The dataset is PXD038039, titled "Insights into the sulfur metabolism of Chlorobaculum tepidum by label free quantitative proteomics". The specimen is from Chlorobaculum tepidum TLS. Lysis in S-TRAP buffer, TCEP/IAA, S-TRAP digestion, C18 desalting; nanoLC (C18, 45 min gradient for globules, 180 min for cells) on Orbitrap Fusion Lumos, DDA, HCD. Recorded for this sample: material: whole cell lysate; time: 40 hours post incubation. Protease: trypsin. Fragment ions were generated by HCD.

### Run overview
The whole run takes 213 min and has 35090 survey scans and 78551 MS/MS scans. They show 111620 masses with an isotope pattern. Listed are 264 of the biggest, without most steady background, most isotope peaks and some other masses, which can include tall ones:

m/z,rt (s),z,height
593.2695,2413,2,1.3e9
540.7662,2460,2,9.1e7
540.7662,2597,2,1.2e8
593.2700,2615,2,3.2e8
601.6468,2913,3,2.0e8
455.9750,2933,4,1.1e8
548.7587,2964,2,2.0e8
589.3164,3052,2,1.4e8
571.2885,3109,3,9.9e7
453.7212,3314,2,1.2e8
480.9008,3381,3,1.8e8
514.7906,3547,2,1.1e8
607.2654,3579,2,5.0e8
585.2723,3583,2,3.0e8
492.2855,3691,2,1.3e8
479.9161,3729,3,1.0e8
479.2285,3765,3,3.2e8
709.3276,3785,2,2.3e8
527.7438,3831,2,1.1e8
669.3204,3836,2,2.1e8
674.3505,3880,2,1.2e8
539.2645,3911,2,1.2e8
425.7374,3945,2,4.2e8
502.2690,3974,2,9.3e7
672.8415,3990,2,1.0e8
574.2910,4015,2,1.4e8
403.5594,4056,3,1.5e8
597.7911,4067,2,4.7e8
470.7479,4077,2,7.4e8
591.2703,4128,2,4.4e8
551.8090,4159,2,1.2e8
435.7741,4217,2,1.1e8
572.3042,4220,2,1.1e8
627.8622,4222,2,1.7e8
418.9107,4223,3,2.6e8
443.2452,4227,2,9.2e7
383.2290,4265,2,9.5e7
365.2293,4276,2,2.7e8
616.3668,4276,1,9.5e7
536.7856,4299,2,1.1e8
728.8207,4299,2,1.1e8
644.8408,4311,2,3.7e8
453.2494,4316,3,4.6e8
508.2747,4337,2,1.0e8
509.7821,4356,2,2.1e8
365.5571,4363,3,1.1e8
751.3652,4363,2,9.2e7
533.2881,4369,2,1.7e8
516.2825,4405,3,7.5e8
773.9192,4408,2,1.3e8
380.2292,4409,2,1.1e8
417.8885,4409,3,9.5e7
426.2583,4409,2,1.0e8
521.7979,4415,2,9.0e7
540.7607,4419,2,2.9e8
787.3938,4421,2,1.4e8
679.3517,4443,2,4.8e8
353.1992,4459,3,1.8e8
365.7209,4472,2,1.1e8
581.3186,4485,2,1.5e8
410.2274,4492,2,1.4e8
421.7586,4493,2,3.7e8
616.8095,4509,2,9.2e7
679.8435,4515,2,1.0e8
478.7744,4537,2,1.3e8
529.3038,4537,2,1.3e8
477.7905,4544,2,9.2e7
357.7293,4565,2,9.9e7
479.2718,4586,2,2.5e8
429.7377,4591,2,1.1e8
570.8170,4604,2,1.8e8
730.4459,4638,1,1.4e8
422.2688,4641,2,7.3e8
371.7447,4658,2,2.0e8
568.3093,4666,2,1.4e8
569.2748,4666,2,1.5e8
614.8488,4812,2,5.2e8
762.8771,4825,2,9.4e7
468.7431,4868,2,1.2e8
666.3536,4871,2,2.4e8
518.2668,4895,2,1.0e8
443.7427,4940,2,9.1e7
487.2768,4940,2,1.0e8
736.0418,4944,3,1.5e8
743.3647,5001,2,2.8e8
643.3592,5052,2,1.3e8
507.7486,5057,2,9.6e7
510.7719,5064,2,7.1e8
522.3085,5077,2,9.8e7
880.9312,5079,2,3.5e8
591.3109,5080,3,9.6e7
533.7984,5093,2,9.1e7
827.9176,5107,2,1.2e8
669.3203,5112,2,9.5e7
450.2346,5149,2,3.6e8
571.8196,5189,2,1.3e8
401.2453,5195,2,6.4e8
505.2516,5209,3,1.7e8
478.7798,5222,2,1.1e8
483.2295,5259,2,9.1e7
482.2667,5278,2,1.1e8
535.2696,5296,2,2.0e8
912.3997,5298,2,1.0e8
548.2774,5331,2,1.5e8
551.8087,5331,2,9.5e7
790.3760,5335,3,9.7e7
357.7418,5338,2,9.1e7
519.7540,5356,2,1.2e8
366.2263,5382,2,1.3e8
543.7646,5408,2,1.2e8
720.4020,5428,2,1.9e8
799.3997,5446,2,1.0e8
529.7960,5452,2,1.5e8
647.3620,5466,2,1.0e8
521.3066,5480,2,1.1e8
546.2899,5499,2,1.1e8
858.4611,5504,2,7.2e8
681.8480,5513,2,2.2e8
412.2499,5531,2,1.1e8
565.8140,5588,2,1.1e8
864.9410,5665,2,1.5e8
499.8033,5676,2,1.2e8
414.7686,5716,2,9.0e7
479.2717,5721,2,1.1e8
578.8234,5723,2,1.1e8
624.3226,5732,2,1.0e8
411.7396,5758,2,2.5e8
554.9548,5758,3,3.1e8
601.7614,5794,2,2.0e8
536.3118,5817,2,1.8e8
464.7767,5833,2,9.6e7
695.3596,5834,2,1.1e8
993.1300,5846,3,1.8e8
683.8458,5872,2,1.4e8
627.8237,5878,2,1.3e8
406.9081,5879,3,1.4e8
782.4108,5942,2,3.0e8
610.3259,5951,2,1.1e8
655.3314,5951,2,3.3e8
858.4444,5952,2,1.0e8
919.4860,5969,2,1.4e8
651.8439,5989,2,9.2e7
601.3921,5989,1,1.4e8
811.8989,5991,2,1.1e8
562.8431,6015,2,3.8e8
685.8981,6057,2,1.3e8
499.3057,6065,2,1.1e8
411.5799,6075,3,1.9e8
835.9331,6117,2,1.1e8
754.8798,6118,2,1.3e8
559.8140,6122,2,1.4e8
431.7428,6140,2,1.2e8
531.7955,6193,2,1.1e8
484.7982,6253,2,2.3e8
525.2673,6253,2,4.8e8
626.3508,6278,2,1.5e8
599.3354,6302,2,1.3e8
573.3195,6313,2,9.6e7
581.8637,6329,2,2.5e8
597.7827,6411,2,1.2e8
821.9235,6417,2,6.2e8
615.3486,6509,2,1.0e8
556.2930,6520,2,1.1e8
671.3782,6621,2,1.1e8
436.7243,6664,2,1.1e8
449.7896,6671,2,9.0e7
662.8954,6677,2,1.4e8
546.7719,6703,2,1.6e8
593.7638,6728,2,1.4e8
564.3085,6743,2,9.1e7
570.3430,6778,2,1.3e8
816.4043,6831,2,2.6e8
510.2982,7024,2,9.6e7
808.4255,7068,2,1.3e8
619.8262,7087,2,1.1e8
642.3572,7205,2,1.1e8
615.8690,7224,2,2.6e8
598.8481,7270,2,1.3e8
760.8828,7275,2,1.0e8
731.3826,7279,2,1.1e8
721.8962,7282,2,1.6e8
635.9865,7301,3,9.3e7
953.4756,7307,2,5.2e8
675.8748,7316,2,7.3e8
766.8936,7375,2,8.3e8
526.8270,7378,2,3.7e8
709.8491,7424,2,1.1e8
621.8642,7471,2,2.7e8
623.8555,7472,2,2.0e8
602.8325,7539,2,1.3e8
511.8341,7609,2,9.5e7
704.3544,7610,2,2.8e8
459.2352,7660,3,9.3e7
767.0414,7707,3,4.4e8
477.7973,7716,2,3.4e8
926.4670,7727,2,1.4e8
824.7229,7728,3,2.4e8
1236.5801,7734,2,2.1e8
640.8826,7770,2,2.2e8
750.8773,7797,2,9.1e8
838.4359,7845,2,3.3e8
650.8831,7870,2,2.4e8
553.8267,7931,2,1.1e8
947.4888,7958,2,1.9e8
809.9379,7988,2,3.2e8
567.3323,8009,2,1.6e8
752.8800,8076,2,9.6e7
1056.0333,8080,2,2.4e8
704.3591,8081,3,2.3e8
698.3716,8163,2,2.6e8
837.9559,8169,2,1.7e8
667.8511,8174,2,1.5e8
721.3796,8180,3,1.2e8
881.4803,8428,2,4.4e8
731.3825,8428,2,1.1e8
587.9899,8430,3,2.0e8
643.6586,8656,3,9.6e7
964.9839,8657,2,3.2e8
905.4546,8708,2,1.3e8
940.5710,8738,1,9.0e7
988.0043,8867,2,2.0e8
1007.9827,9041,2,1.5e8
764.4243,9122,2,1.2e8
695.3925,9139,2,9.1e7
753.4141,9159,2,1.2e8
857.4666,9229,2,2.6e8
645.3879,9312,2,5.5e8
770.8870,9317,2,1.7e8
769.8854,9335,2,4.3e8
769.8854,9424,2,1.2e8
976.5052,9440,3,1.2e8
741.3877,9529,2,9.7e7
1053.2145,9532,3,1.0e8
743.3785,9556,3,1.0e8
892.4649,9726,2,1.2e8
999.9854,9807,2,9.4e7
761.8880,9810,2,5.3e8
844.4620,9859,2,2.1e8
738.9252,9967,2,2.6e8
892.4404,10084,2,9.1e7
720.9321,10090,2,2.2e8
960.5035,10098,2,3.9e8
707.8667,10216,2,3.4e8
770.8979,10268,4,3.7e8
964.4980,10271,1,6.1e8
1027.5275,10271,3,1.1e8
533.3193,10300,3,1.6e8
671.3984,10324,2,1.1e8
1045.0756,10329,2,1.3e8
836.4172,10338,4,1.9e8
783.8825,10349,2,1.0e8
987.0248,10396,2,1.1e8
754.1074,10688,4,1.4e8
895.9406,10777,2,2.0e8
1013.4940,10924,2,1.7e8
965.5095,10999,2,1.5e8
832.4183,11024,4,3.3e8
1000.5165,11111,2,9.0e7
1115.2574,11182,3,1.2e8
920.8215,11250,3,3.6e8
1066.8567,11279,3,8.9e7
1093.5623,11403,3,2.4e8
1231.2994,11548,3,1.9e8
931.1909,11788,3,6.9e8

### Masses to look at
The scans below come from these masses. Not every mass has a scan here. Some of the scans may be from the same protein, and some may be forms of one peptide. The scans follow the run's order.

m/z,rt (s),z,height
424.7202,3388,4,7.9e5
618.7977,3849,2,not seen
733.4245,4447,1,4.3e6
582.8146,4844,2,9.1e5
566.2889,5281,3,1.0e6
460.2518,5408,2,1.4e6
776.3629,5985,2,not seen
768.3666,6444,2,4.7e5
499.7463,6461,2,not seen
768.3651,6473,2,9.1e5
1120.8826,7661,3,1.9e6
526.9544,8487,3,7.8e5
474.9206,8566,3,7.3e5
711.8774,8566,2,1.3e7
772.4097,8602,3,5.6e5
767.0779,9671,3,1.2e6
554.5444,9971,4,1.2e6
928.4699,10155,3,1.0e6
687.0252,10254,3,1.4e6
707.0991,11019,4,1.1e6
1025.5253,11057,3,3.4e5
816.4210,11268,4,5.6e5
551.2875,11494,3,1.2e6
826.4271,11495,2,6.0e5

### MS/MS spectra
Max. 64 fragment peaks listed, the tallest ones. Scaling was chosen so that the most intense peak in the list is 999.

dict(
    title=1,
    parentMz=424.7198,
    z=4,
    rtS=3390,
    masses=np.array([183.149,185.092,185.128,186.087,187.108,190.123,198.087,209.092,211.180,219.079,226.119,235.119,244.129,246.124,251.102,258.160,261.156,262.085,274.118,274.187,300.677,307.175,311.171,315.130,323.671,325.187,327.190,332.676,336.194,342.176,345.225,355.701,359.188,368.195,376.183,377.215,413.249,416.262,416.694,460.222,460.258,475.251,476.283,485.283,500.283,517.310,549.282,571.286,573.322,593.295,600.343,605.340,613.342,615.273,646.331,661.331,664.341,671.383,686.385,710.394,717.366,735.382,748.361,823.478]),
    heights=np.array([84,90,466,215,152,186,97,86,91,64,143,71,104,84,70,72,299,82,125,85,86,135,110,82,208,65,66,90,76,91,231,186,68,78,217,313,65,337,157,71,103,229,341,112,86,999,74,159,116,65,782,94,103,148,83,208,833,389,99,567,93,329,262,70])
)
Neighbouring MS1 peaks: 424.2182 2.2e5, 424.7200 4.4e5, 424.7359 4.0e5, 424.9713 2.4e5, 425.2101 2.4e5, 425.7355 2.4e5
Fragment annotation: 198.087 (b2-CH4SO), 262.085 (b2), 307.175 (y5++), 355.701 (y6++), 377.215 (y3), 476.283 (y4), 605.340 (y11++), 613.342 (y5), 710.394 (y6), 823.478 (y7)
Best candidate: M[Oxidation]NQPSGNKLPHVTTR 0.99
Protein: 3-methyl-2-oxobutanoate hydroxymethyltransferase (panB, Q8KCS2)
Probable co-eluting peptide: LAM[Oxidation]TAAVR (2+, m/z 424.74): 185.128 (b2), 274.187 (y2), 345.225 (y3), 416.262 (y4), 517.310 (y5), 664.341 (y6), 735.382 (y7)

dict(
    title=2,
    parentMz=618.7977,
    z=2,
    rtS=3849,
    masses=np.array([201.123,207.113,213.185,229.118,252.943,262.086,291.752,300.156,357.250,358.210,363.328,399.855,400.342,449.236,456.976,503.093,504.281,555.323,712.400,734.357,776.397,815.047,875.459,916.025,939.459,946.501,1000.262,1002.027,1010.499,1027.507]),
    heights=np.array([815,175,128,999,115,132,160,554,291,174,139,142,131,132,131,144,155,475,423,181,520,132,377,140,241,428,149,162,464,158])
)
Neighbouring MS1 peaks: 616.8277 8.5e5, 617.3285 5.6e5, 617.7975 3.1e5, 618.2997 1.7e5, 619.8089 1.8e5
Fragment annotation: no assignments
Best candidate: unknown

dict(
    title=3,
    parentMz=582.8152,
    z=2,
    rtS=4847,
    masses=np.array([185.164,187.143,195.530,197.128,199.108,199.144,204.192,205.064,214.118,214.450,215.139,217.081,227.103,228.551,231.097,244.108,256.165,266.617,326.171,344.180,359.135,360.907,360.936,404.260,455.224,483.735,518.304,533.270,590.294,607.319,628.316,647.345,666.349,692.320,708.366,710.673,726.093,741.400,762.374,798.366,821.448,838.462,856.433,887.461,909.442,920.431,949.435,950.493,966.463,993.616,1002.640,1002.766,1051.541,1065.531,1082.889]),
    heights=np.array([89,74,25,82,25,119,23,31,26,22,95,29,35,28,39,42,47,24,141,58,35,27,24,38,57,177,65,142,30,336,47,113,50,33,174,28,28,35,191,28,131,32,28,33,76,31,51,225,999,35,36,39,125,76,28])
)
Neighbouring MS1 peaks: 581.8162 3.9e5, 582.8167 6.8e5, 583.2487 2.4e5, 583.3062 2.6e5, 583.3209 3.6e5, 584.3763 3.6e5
Fragment annotation: 187.143 (a2), 197.128 (b2-H2O), 215.139 (b2), 326.171 (b3-H2O), 344.180 (b3), 590.294 (y5-NH3), 607.319 (y5), 708.366 (y6), 821.448 (y7), 950.493 (y8), 1051.541 (y9)
Best candidate: ITELTPTAYR 0.99
Protein: Glucosamine inositolphosphorylceramide transferase 1 N-terminal domain-containing protein (CT0220, Q8KFV1)

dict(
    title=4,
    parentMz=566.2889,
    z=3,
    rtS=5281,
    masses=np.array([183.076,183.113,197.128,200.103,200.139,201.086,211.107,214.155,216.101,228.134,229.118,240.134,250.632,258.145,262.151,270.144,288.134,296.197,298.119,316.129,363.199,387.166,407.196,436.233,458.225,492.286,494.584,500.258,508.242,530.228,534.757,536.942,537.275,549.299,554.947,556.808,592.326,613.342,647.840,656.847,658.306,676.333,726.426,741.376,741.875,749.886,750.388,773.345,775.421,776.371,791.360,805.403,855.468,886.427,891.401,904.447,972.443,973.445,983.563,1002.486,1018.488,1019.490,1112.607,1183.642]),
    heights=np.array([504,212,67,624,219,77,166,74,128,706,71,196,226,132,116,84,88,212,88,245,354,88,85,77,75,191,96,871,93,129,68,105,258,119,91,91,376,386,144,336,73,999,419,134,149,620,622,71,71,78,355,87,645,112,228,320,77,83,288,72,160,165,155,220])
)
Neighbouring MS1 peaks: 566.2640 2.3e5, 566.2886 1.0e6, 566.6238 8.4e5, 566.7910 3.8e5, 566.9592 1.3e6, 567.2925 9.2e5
Fragment annotation: no assignments
Best candidate: unassigned

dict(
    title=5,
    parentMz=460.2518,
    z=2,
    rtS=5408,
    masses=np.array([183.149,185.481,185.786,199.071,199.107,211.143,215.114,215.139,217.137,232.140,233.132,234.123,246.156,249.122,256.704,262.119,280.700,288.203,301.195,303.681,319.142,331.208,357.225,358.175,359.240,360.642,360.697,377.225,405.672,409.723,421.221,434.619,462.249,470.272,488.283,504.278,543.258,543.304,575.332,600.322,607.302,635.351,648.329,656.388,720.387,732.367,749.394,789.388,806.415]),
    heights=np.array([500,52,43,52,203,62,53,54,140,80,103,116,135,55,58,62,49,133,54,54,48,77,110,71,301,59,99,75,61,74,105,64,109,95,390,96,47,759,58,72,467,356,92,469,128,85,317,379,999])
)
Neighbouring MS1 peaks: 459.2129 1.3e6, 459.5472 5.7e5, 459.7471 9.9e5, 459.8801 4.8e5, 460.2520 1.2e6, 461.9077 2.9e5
Fragment annotation: 246.156 (y2), 319.142 (internal GNF), 359.240 (y3), 470.272 (y4-H2O), 488.283 (y4), 543.258 (b5-H2O), 635.351 (y5), 732.367 (y6-NH3), 749.394 (y6), 789.388 (y7-NH3), 806.415 (y7)
Best candidate: LGNFELAR 0.99
Protein: TPR domain protein (CT1629, Q8KC01)

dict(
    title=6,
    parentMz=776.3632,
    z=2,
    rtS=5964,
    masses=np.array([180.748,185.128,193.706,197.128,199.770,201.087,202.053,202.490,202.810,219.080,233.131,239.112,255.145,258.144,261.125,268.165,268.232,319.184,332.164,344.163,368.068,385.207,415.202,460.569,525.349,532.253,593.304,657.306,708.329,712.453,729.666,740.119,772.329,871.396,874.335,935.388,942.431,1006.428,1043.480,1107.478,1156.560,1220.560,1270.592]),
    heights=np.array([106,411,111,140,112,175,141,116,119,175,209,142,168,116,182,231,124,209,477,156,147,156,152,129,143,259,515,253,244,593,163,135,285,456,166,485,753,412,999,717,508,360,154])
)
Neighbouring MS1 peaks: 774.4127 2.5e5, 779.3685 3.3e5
Fragment annotation: 185.128 (b2), 268.165 (b3-CH4SO), 332.164 (b3), 593.304 (y5-CH4SO), 657.306 (y5), 708.329 (y6-CH4SO), 772.329 (y6), 871.396 (y7-CH4SO), 935.388 (y7), 942.431 (y8-CH4SO), 1006.428 (y8), 1043.480 (y9-CH4SO), 1107.478 (y9), 1156.560 (y10-CH4SO), 1220.560 (y10)
Best candidate: IAM[Oxidation]LTAYDYTM[Oxidation]AR 0.99
Protein: 3-methyl-2-oxobutanoate hydroxymethyltransferase (panB, Q8KCS2)

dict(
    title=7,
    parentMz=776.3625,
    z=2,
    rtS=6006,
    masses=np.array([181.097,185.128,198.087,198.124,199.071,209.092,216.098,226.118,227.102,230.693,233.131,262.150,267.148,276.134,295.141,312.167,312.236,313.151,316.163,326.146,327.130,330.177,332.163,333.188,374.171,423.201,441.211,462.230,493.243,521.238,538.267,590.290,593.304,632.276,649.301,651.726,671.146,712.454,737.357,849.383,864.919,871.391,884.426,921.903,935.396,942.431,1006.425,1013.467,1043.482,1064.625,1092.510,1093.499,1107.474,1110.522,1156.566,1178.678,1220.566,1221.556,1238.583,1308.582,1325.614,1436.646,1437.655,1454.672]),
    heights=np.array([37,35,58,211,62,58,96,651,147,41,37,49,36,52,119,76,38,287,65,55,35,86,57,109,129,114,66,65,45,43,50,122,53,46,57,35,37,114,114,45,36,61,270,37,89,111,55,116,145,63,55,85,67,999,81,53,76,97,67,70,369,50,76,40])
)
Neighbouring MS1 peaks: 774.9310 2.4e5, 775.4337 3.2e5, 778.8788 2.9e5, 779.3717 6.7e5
The same precursor as scan 6. Shared peaks include scan 6's b2, b3, y7, y8, y9 and y10.
Fragment annotation: 185.128 (b2), 332.163 (b3), 593.304 (y5-CH4SO), 871.391 (y7-CH4SO), 935.396 (y7), 942.431 (y8-CH4SO), 1006.425 (y8), 1043.482 (y9-CH4SO), 1107.474 (y9), 1156.566 (y10-CH4SO), 1220.566 (y10)
Best candidate: IAM[Oxidation]LTAYDYTM[Oxidation]AR 0.90
Protein: 3-methyl-2-oxobutanoate hydroxymethyltransferase (panB, Q8KCS2)

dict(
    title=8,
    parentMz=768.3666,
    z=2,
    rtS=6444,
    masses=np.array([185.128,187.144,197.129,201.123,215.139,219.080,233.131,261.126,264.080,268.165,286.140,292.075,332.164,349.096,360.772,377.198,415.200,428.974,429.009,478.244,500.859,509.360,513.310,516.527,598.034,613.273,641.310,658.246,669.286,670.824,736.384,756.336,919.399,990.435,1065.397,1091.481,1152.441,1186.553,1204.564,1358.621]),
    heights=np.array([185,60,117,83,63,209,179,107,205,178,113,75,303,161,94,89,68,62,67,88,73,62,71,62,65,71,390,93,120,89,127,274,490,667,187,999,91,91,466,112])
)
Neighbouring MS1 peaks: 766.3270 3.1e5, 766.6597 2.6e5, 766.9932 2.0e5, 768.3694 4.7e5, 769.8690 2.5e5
Compared with scan 7, the neutral mass is about 15.99 Da lighter. The peaks in common include that scan's b2 and b3. Moved by the same mass: that scan's y7 to 919.399, y8 to 990.435, y9 to 1091.481, y10 to 1204.564.
Fragment annotation: 185.128 (b2), 187.144 (internal LT-CO), 197.129 (internal LT-H2O), 215.139 (internal LT), 219.080 (internal AM[Oxidation]), 233.131 (internal M[Oxidation]L-CO), 261.126 (internal M[Oxidation]L), 268.165 (b3-CH4SO), 332.164 (b3), 377.198 (y3), 478.244 (y4), 641.310 (y5), 756.336 (y6), 919.399 (y7), 990.435 (y8), 1091.481 (y9), 1186.553 (y10-H2O), 1204.564 (y10)
Best candidate: IAM[Oxidation]LTAYDYTMAR 0.99
Protein: 3-methyl-2-oxobutanoate hydroxymethyltransferase (panB, Q8KCS2)

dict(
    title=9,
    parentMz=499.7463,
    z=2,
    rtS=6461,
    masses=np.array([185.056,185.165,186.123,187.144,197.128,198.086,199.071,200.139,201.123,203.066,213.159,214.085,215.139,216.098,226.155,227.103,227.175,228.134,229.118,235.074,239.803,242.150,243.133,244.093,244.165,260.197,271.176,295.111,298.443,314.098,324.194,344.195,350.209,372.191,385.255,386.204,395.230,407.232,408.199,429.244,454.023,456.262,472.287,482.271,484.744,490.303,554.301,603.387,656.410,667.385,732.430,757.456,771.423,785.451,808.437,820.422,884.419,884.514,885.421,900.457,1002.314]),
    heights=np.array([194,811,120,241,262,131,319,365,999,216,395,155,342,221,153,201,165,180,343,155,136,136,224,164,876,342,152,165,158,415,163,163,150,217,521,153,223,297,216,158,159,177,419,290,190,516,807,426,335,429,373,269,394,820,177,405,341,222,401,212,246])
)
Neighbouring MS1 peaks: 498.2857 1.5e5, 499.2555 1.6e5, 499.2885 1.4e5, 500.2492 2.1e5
Fragment annotation: 185.056 (b2-H2O), 203.066 (b2), 260.197 (y2), 314.098 (b3-H2O), 407.232 (y3), 490.303 (y4-CH4SO), 554.301 (y4), 603.387 (y5-CH4SO), 667.385 (y5), 732.430 (y6-CH4SO)
Best candidate: DSELFM[Oxidation]LK 0.90
Protein: TPR domain protein (CT1629, Q8KC01)

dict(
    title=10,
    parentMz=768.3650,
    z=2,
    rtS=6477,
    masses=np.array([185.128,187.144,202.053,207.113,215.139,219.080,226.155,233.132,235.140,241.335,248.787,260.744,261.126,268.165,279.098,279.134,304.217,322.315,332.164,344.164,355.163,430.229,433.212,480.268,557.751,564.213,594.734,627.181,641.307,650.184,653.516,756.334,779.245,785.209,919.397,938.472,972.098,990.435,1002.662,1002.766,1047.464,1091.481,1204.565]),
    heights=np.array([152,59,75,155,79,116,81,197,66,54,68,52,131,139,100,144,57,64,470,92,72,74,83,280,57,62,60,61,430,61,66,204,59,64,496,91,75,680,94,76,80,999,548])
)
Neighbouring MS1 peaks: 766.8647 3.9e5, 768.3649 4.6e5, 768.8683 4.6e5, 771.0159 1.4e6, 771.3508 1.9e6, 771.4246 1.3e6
Same precursor as scan 8. Shared peaks include that scan's b2, b3, y5, y6, y7, y8, y9 and y10.
Fragment annotation: 185.128 (b2), 187.144 (internal LT-CO), 215.139 (internal LT), 219.080 (internal AM[Oxidation]), 233.132 (internal M[Oxidation]L-CO), 261.126 (internal M[Oxidation]L), 268.165 (b3-CH4SO), 279.098 (internal YD), 332.164 (b3), 433.212 (internal AM[Oxidation]LT), 641.307 (y5), 756.334 (y6), 919.397 (y7), 990.435 (y8), 1091.481 (y9), 1204.565 (y10)
Best candidate: IAM[Oxidation]LTAYDYTMAR 0.99
Protein: 3-methyl-2-oxobutanoate hydroxymethyltransferase (panB, Q8KCS2)

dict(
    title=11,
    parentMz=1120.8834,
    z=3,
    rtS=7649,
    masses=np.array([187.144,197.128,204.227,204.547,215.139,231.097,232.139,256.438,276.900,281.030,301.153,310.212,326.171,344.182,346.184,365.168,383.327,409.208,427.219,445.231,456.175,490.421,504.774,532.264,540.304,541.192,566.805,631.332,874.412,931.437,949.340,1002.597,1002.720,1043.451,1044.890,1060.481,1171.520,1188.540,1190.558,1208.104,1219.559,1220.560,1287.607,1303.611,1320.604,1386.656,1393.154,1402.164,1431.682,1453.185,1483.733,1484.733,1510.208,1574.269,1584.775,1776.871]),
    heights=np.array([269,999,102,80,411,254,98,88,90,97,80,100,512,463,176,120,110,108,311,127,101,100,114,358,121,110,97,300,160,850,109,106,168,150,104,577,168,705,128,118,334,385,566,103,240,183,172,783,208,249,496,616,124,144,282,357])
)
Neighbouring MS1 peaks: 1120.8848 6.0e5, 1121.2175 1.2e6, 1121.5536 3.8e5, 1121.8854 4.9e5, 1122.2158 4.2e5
Fragment annotation: 187.144 (a2), 197.128 (b2-H2O), 215.139 (b2), 231.097 (internal TE), 232.139 (y2), 326.171 (b3-H2O), 344.182 (b3), 346.184 (y3), 445.231 (internal TELT), 532.264 (y4), 540.304 (b5-H2O), 631.332 (y5), 874.412 (y7), 931.437 (y8), 1043.451 (y9-NH3), 1060.481 (y9), 1171.520 (y10-NH3), 1188.540 (y10), 1287.607 (y11), 1393.154 (y25-H2O++), 1402.164 (y25++), 1483.733 (y13), 1484.733 (y13 13C), 1584.775 (y14), 1776.871 (b16)
Best candidate: ITELTPTAYREEAVSDTPVVQEGNEVWNGR 0.95; alternatively ITETLPTAYREEAVSDTPVVQEGNEVWNGR 0.05
The peaks leave doubt about the order of one residue pair.
Protein: Glucosamine inositolphosphorylceramide transferase 1 N-terminal domain-containing protein (CT0220, Q8KFV1)

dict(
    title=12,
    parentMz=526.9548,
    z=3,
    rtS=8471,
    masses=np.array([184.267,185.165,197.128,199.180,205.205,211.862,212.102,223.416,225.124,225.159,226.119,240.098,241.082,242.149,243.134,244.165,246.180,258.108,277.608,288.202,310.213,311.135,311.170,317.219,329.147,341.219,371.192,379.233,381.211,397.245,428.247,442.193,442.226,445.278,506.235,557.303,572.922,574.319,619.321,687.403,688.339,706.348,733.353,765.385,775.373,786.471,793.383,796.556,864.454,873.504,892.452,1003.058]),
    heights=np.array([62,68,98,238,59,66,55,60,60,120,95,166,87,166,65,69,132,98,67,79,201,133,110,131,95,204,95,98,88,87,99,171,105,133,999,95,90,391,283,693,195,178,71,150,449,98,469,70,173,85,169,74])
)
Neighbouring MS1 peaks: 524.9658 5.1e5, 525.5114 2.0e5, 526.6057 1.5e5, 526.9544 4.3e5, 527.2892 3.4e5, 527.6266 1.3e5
Fragment annotation: 225.124 (internal IE-H2O), 240.098 (internal EQ-H2O), 243.134 (internal IE), 246.180 (y2), 258.108 (internal EQ), 311.135 (internal EQA-H2O), 317.219 (y3), 329.147 (internal EQA), 371.192 (internal IEQ), 428.247 (y4-NH3), 442.226 (internal IEQA), 445.278 (y4), 506.235 (b4), 574.319 (y5), 619.321 (b5), 687.403 (y6), 688.339 (b6-H2O), 706.348 (b6), 765.385 (a7), 775.373 (b7-H2O), 786.471 (y7), 793.383 (b7), 864.454 (a8), 873.504 (y8), 892.452 (b8)
Best candidate: RYADLSSVIEQAVK 0.99
Protein: 3-methyl-2-oxobutanoate hydroxymethyltransferase (panB, Q8KCS2)

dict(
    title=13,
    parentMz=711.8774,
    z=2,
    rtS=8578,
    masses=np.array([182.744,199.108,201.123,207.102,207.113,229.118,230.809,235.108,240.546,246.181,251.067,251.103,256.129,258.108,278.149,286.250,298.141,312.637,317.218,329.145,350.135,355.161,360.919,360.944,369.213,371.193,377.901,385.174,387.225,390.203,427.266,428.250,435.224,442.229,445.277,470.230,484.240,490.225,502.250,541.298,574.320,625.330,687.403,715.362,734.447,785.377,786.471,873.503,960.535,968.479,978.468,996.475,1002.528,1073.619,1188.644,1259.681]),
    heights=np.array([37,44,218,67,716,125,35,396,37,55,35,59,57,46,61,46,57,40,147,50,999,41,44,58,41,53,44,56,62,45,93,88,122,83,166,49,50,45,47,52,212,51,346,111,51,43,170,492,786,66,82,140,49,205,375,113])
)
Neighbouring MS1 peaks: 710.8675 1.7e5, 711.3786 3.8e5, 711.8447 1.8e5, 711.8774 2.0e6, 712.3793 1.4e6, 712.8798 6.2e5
Relative to scan 12, this peptide measures about 156.10 Da lighter. Shared peaks include that scan's y2, y3, y4, y5, y6, y7 and y8. Shifted by that mass: that scan's b4 to 350.135 (b3 here).
Fragment annotation: 201.123 (internal LS), 207.113 (a2), 229.118 (internal DL), 235.108 (b2), 246.181 (y2), 258.108 (internal EQ), 317.218 (y3), 329.145 (internal EQA), 350.135 (b3), 371.193 (internal IEQ), 387.225 (internal LSSV), 427.266 (y4-H2O), 428.250 (y4-NH3), 442.229 (internal IEQA), 445.277 (y4), 574.320 (y5), 687.403 (y6), 786.471 (y7), 873.503 (y8), 960.535 (y9), 978.468 (b9), 1073.619 (y10), 1188.644 (y11), 1259.681 (y12)
Best candidate: YADLSSVIEQAVK 0.99
Protein: 3-methyl-2-oxobutanoate hydroxymethyltransferase (panB, Q8KCS2)

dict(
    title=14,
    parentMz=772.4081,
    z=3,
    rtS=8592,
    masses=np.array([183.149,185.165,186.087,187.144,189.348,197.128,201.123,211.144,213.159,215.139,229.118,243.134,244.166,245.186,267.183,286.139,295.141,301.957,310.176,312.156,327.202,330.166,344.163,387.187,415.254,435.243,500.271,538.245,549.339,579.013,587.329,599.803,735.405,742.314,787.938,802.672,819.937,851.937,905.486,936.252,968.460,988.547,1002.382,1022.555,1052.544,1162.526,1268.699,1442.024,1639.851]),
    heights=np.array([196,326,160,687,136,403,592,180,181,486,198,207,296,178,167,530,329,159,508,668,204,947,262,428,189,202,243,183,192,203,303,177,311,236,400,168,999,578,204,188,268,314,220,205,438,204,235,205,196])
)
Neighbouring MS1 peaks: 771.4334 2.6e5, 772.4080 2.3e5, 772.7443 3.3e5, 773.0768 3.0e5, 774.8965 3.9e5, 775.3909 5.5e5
Fragment annotation: 187.144 (a2), 197.128 (b2-H2O), 215.139 (b2), 286.139 (internal DIG), 310.176 (y2), 312.156 (b3-H2O), 330.166 (b3), 344.163 (internal PVM[Oxidation]), 387.187 (internal TDIG), 500.271 (b5), 538.245 (internal PVM[Oxidation]GH), 735.405 (y6), 819.937 (y15-CH4SO++), 851.937 (y15++), 988.547 (y9-CH4SO), 1052.544 (y9)
Best candidate: ITDIGIPVM[Oxidation]GHLGLM[Oxidation]PQSIYK 0.90
Protein: 3-methyl-2-oxobutanoate hydroxymethyltransferase (panB, Q8KCS2)

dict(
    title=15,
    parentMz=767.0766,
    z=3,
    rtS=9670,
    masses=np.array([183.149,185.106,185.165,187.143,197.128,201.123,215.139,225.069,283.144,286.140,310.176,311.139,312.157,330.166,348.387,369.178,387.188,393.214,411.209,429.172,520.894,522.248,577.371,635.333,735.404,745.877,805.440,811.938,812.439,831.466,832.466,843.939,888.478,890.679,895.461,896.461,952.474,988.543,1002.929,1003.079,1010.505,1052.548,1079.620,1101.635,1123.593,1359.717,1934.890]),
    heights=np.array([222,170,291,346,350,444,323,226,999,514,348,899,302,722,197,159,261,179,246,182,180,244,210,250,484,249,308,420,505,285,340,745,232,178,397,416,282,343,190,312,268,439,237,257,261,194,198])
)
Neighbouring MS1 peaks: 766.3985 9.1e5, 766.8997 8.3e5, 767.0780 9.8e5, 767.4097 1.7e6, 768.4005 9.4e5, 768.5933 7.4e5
Relative to scan 14, the neutral mass is about 15.99 Da lighter. Shared peaks include scan 14's b2, b3, y2, y6 and y9. Moved by the same mass, divided by the ion's charge: that scan's y15++ to 843.939.
Fragment annotation: 187.143 (a2), 197.128 (b2-H2O), 215.139 (b2), 286.140 (internal DIG), 310.176 (y2), 312.157 (b3-H2O), 330.166 (b3), 387.188 (internal TDIG), 522.248 (internal PVMGH), 635.333 (internal PVMGHL), 735.404 (y6), 745.877 (y13++), 811.938 (y15-CH4SO++), 812.439 (y15-CH4SO++ 13C), 843.939 (y15++), 988.543 (y9-CH4SO), 1052.548 (y9), 1101.635 (y10-CH4SO), 1359.717 (y12)
Best candidate: ITDIGIPVMGHLGLM[Oxidation]PQSIYK 0.90
Protein: 3-methyl-2-oxobutanoate hydroxymethyltransferase (panB, Q8KCS2)

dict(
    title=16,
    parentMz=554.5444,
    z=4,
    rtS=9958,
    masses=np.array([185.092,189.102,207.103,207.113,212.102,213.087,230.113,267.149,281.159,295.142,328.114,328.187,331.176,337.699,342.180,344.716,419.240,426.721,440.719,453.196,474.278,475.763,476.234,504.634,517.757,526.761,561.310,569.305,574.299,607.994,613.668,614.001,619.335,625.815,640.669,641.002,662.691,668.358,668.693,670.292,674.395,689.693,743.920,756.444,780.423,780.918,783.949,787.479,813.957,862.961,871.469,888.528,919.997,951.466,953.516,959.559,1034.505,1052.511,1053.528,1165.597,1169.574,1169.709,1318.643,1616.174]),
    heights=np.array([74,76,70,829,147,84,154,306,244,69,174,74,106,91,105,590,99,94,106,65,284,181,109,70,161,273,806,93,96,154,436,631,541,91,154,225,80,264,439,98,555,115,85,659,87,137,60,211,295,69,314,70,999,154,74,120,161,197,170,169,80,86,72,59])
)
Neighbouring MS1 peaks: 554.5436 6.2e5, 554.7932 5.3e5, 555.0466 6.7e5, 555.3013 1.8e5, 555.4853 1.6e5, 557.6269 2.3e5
Fragment annotation: 185.092 (internal PD-CO), 212.102 (b3-H2O), 213.087 (internal PD), 230.113 (b3), 281.159 (y5++), 328.114 (internal PDD), 337.699 (y6++), 474.278 (y4), 504.634 (y13+++), 561.310 (y5), 613.668 (y16+++), 614.001 (y16+++ 13C), 662.691 (y17+++), 670.292 (internal PDDWR), 674.395 (y6), 756.444 (y13++), 787.479 (y7), 813.957 (y14++), 862.961 (y15-NH3++), 871.469 (y15++), 888.528 (y8), 919.997 (y16++), 959.559 (y9), 1169.709 (y11)
Best candidate: AASFPDDWRPIATLLSGNKR 0.99
Protein: Glucosamine inositolphosphorylceramide transferase 1 N-terminal domain-containing protein (CT0220, Q8KFV1)

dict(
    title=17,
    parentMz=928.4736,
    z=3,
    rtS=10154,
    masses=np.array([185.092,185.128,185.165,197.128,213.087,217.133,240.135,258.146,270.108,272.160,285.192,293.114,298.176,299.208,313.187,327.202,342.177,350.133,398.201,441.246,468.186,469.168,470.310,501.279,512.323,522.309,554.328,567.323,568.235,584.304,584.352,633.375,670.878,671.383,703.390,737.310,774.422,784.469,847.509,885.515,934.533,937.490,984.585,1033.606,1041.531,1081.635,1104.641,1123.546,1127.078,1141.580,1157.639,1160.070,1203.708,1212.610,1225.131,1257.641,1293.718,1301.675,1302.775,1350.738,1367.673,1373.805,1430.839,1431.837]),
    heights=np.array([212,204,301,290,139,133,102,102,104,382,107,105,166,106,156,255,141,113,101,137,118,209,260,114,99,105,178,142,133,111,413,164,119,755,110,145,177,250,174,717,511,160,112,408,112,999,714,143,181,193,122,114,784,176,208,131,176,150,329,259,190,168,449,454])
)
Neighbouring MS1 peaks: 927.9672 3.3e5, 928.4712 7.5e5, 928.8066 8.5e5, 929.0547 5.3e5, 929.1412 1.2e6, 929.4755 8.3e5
Fragment annotation: 240.135 (internal PAA), 258.146 (internal SIG), 270.108 (internal GPD), 298.176 (internal PVT), 313.187 (internal AAGI), 350.133 (internal YEG), 468.186 (b4-H2O), 469.168 (b4-NH3), 567.323 (y6-NH3), 568.235 (b5-NH3), 584.352 (y6), 671.383 (y7), 784.469 (y8), 885.515 (y9), 984.585 (y10), 1081.635 (y11), 1123.546 (b10-H2O), 1293.718 (y13), 1350.738 (y14)
Best candidate: QQNDVWSIGLYEGPDPVTLSPAAGIR 0.90
Protein: Glucosamine inositolphosphorylceramide transferase 1 N-terminal domain-containing protein (CT0220, Q8KFV1)
Probable co-eluting peptide: IVGGVGAVVAVSTLYPVVR (2+, m/z 928.55): 327.202 (b4), 470.310 (y4), 554.328 (b7), 633.375 (y5), 847.509 (y7), 934.533 (y8), 1033.606 (y9), 1104.641 (y10), 1203.708 (y11), 1302.775 (y12), 1430.839 (y14)

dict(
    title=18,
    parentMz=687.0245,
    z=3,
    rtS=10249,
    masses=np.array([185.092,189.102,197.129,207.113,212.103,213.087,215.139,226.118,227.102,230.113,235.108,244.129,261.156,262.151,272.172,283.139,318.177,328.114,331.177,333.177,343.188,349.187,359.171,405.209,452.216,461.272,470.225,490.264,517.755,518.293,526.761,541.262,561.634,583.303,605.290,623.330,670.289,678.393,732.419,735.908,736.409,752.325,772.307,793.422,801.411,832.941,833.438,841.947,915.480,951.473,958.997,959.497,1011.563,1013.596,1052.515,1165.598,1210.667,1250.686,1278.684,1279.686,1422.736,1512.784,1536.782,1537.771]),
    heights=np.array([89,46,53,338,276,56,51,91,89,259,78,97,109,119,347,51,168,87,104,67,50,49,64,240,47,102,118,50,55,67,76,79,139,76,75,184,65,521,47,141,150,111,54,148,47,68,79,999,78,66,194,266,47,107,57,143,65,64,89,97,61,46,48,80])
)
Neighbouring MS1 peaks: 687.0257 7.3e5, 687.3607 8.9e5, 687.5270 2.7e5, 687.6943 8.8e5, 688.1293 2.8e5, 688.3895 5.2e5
Against scan 16, this peptide measures about 156.10 Da lighter. Shared peaks include that scan's b3. Shifted by that mass: scan 16's y4 to 318.177 (y3 here), y5 to 405.209 (y4 here), y6 to 518.293 (y5 here), y8 to 732.419 (y7 here), y11 to 1013.596 (y10 here).
Fragment annotation: 185.092 (internal PD-CO), 197.129 (internal TL-H2O), 207.113 (internal SF-CO), 212.103 (b3-H2O), 213.087 (internal PD), 215.139 (internal TL), 230.113 (b3), 235.108 (internal SF), 244.129 (y2-NH3), 261.156 (y2), 318.177 (y3), 328.114 (internal PDD), 343.188 (internal WR), 359.171 (b4-H2O), 405.209 (y4), 518.293 (y5), 678.393 (y12++), 732.419 (y7), 735.908 (y13++), 736.409 (y13++ 13C), 793.422 (y14++), 832.941 (y15-H2O++), 833.438 (y15-NH3++), 841.947 (y15++), 915.480 (y16++), 958.997 (y17++), 959.497 (y17++ 13C), 1013.596 (y10)
Best candidate: AASFPDDWRPIATLLSGNK 0.99
Protein: Glucosamine inositolphosphorylceramide transferase 1 N-terminal domain-containing protein (CT0220, Q8KFV1)

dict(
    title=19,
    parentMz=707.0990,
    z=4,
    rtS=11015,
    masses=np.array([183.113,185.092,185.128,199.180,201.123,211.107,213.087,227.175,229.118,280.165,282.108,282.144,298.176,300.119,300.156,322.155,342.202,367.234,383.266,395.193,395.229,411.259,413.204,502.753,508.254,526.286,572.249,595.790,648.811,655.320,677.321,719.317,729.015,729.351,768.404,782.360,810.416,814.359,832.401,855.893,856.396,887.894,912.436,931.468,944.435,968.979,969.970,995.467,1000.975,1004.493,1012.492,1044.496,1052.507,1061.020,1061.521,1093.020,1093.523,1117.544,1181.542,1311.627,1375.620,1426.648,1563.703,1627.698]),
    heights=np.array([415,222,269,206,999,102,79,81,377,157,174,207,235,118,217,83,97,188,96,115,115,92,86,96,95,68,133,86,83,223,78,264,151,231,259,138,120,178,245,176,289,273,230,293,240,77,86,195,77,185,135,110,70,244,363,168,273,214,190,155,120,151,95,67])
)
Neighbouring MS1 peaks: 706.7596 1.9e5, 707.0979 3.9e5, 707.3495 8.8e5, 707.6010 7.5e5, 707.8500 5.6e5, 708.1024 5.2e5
Fragment annotation: 201.123 (a2), 211.107 (b2-H2O), 229.118 (b2), 280.165 (internal PSI-H2O), 282.108 (internal DPS-H2O), 282.144 (b3-H2O), 298.176 (internal PSI), 300.119 (internal DPS), 300.156 (b3), 322.155 (y2), 342.202 (internal LLD), 395.229 (b4-H2O), 411.259 (internal PSII), 413.204 (internal LDPS), 508.254 (y4-CH4SO), 572.249 (y4), 655.320 (y5-CH4SO), 719.317 (y5), 729.015 (y17+++), 729.351 (y17+++ 13C), 768.404 (y6-CH4SO), 782.360 (y12-CH4SO++), 814.359 (y12++), 832.401 (y6), 855.893 (y13-CH4SO++), 856.396 (y13-CH4SO++ 13C), 887.894 (y13++), 912.436 (y14-CH4SO++), 931.468 (y7-CH4SO), 944.435 (y14++), 968.979 (y15-CH4SO++), 995.467 (y7), 1000.975 (y15++), 1012.492 (y16-CH4SO++), 1044.496 (y16++), 1061.020 (y17-CH4SO++), 1061.521 (y17-CH4SO++ 13C), 1093.020 (y17++), 1093.523 (y17++ 13C), 1117.544 (y8-CH4SO), 1181.542 (y8), 1311.627 (y10-CH4SO), 1375.620 (y10), 1426.648 (y11-CH4SO), 1563.703 (y12-CH4SO), 1627.698 (y12)
Best candidate: EVALLDPSIIFHDGHWYLFSYM[Oxidation]R 0.99
Protein: Glucosamine inositolphosphorylceramide transferase 1 N-terminal domain-containing protein (CT0220, Q8KFV1)

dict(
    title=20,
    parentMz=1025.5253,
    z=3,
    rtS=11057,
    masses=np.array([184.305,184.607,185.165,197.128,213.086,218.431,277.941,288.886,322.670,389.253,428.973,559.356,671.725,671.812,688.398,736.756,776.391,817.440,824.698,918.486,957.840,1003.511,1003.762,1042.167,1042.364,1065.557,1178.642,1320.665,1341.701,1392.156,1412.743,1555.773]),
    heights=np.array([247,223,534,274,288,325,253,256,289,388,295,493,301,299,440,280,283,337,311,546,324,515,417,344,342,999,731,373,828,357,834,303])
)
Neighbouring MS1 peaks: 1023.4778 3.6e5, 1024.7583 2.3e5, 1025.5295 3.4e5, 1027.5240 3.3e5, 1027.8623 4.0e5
Fragment annotation: 185.165 (a2), 213.086 (internal DP), 389.253 (y3), 559.356 (y5), 688.398 (y6), 817.440 (y7), 918.486 (y8), 1065.557 (y9), 1178.642 (y10), 1320.665 (b12), 1341.701 (y11), 1412.743 (y12)
Best candidate: VLDLDPHNTLAMNNLAYLFTEEGITLR isolated at M+1 0.70; alternatively VLDLDPHNTLAMNN[Deamidated]LAYLFTEEGITLR 0.10; alternatively VLDLDPHNTLAMN[Deamidated]NLAYLFTEEGITLR 0.05
Deamidation and a 13C precursor both add about 1 Da.
Protein: TPR domain protein (CT1629, Q8KC01)

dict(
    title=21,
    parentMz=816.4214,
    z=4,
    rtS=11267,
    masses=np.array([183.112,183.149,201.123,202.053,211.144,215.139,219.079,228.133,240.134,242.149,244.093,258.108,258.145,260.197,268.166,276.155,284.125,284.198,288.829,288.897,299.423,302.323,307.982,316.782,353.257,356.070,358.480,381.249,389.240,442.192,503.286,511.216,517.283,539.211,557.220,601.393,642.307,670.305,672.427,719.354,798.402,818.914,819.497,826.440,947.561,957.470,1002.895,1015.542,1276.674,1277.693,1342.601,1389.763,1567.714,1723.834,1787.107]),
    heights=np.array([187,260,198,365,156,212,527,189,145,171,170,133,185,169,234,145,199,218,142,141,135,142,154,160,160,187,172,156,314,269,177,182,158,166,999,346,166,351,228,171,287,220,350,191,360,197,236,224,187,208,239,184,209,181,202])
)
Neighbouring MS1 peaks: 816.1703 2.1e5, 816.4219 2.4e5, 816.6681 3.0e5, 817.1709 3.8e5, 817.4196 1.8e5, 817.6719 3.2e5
Fragment annotation: 219.079 (b2), 258.108 (internal EAG), 258.145 (y2-H2O), 276.155 (y2), 284.125 (b3-CH4SO), 284.198 (internal AIV), 389.240 (y3), 601.393 (y5), 672.427 (y6), 819.497 (y7), 947.561 (y9), 1276.674 (y12), 1389.763 (y13), 1567.714 (b14-CH4SO)
Best candidate: AM[Oxidation]EEEEARQLIEDAKIIEEAGAFAIVLEK isolated at M+1 0.90
Protein: 3-methyl-2-oxobutanoate hydroxymethyltransferase (panB, Q8KCS2)

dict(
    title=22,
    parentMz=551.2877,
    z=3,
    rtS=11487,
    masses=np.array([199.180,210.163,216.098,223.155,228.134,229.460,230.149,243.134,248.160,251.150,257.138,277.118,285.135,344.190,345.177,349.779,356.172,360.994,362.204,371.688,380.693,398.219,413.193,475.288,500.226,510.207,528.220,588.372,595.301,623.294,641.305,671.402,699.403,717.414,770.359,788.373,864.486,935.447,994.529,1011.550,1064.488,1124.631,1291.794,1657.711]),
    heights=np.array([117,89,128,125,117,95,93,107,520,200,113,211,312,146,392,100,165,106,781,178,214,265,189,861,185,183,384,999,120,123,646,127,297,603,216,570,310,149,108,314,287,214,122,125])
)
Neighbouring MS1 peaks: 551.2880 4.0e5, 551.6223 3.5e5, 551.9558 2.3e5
Fragment annotation: 216.098 (a3), 223.155 (internal HL-CO), 228.134 (internal LN), 230.149 (y2-H2O), 243.134 (internal EL), 248.160 (y2), 251.150 (internal HL), 257.138 (internal FH-CO), 277.118 (internal FE), 285.135 (internal FH), 344.190 (y3-H2O), 345.177 (y3-NH3), 356.172 (internal AFH), 362.204 (y3), 398.219 (internal FHL), 413.193 (internal GAFH), 475.288 (y4), 500.226 (a5), 510.207 (b5-H2O), 528.220 (b5), 588.372 (y5), 623.294 (b6-H2O), 641.305 (b6), 699.403 (y6-H2O), 717.414 (y6), 770.359 (b7-H2O), 788.373 (b7), 864.486 (y7), 935.447 (b8), 994.529 (y8-NH3), 1011.550 (y8), 1064.488 (b9), 1124.631 (y9)
Best candidate: DGAFHLFFELLNTK 0.99
Protein: Glucosamine inositolphosphorylceramide transferase 1 N-terminal domain-containing protein (CT0220, Q8KFV1)

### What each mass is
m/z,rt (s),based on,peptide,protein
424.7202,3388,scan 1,M[Oxidation]NQPSGNKLPHVTTR,panB
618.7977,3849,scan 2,not assigned,-
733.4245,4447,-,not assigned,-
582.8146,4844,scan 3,ITELTPTAYR,Glucosamine inositolphosphorylceramide transferase 1 N-terminal domain-containing protein (Q8KFV1)
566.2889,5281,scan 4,not assigned,-
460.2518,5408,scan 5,LGNFELAR,TPR domain protein (Q8KC01)
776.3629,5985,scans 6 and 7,IAM[Oxidation]LTAYDYTM[Oxidation]AR,panB
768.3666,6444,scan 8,IAM[Oxidation]LTAYDYTMAR,panB
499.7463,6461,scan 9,DSELFM[Oxidation]LK,TPR domain protein (Q8KC01)
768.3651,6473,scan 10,IAM[Oxidation]LTAYDYTMAR,panB
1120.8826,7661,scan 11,ITELTPTAYREEAVSDTPVVQEGNEVWNGR,Glucosamine inositolphosphorylceramide transferase 1 N-terminal domain-containing protein (Q8KFV1)
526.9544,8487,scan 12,RYADLSSVIEQAVK,panB
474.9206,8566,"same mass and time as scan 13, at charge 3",YADLSSVIEQAVK,panB
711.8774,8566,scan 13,YADLSSVIEQAVK,panB
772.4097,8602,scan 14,ITDIGIPVM[Oxidation]GHLGLM[Oxidation]PQSIYK,panB
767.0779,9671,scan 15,ITDIGIPVMGHLGLM[Oxidation]PQSIYK,panB
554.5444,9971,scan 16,AASFPDDWRPIATLLSGNKR,Glucosamine inositolphosphorylceramide transferase 1 N-terminal domain-containing protein (Q8KFV1)
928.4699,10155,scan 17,QQNDVWSIGLYEGPDPVTLSPAAGIR,Glucosamine inositolphosphorylceramide transferase 1 N-terminal domain-containing protein (Q8KFV1)
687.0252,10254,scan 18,AASFPDDWRPIATLLSGNK,Glucosamine inositolphosphorylceramide transferase 1 N-terminal domain-containing protein (Q8KFV1)
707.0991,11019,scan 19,EVALLDPSIIFHDGHWYLFSYM[Oxidation]R,Glucosamine inositolphosphorylceramide transferase 1 N-terminal domain-containing protein (Q8KFV1)
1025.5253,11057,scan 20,VLDLDPHNTLAMNNLAYLFTEEGITLR isolated at M+1 (uncertain),TPR domain protein (Q8KC01)
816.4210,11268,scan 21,AM[Oxidation]EEEEARQLIEDAKIIEEAGAFAIVLEK isolated at M+1,panB
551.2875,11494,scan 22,DGAFHLFFELLNTK,Glucosamine inositolphosphorylceramide transferase 1 N-terminal domain-containing protein (Q8KFV1)
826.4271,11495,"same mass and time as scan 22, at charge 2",DGAFHLFFELLNTK,Glucosamine inositolphosphorylceramide transferase 1 N-terminal domain-containing protein (Q8KFV1)

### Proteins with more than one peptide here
- Scans 1, 6, 7, 8, 10, 12, 13, 14, 15 and 21: 6 peptides of 3-methyl-2-oxobutanoate hydroxymethyltransferase (panB, Q8KCS2). These scans cover residues 1-15, 27-39, 140-160, 168-196 and 246-259 of its 277 residues.
- Scans 3, 11, 16, 17, 18, 19 and 22: 7 peptides of Glucosamine inositolphosphorylceramide transferase 1 N-terminal domain-containing protein (CT0220, Q8KFV1). These scans cover residues 34-59, 85-98, 157-199 and 265-294 of its 322 residues.
- Scans 5, 9 and 20: 3 peptides of TPR domain protein (CT1629, Q8KC01). These scans cover residues 298-305, 434-460 and 490-497 of its 551 residues.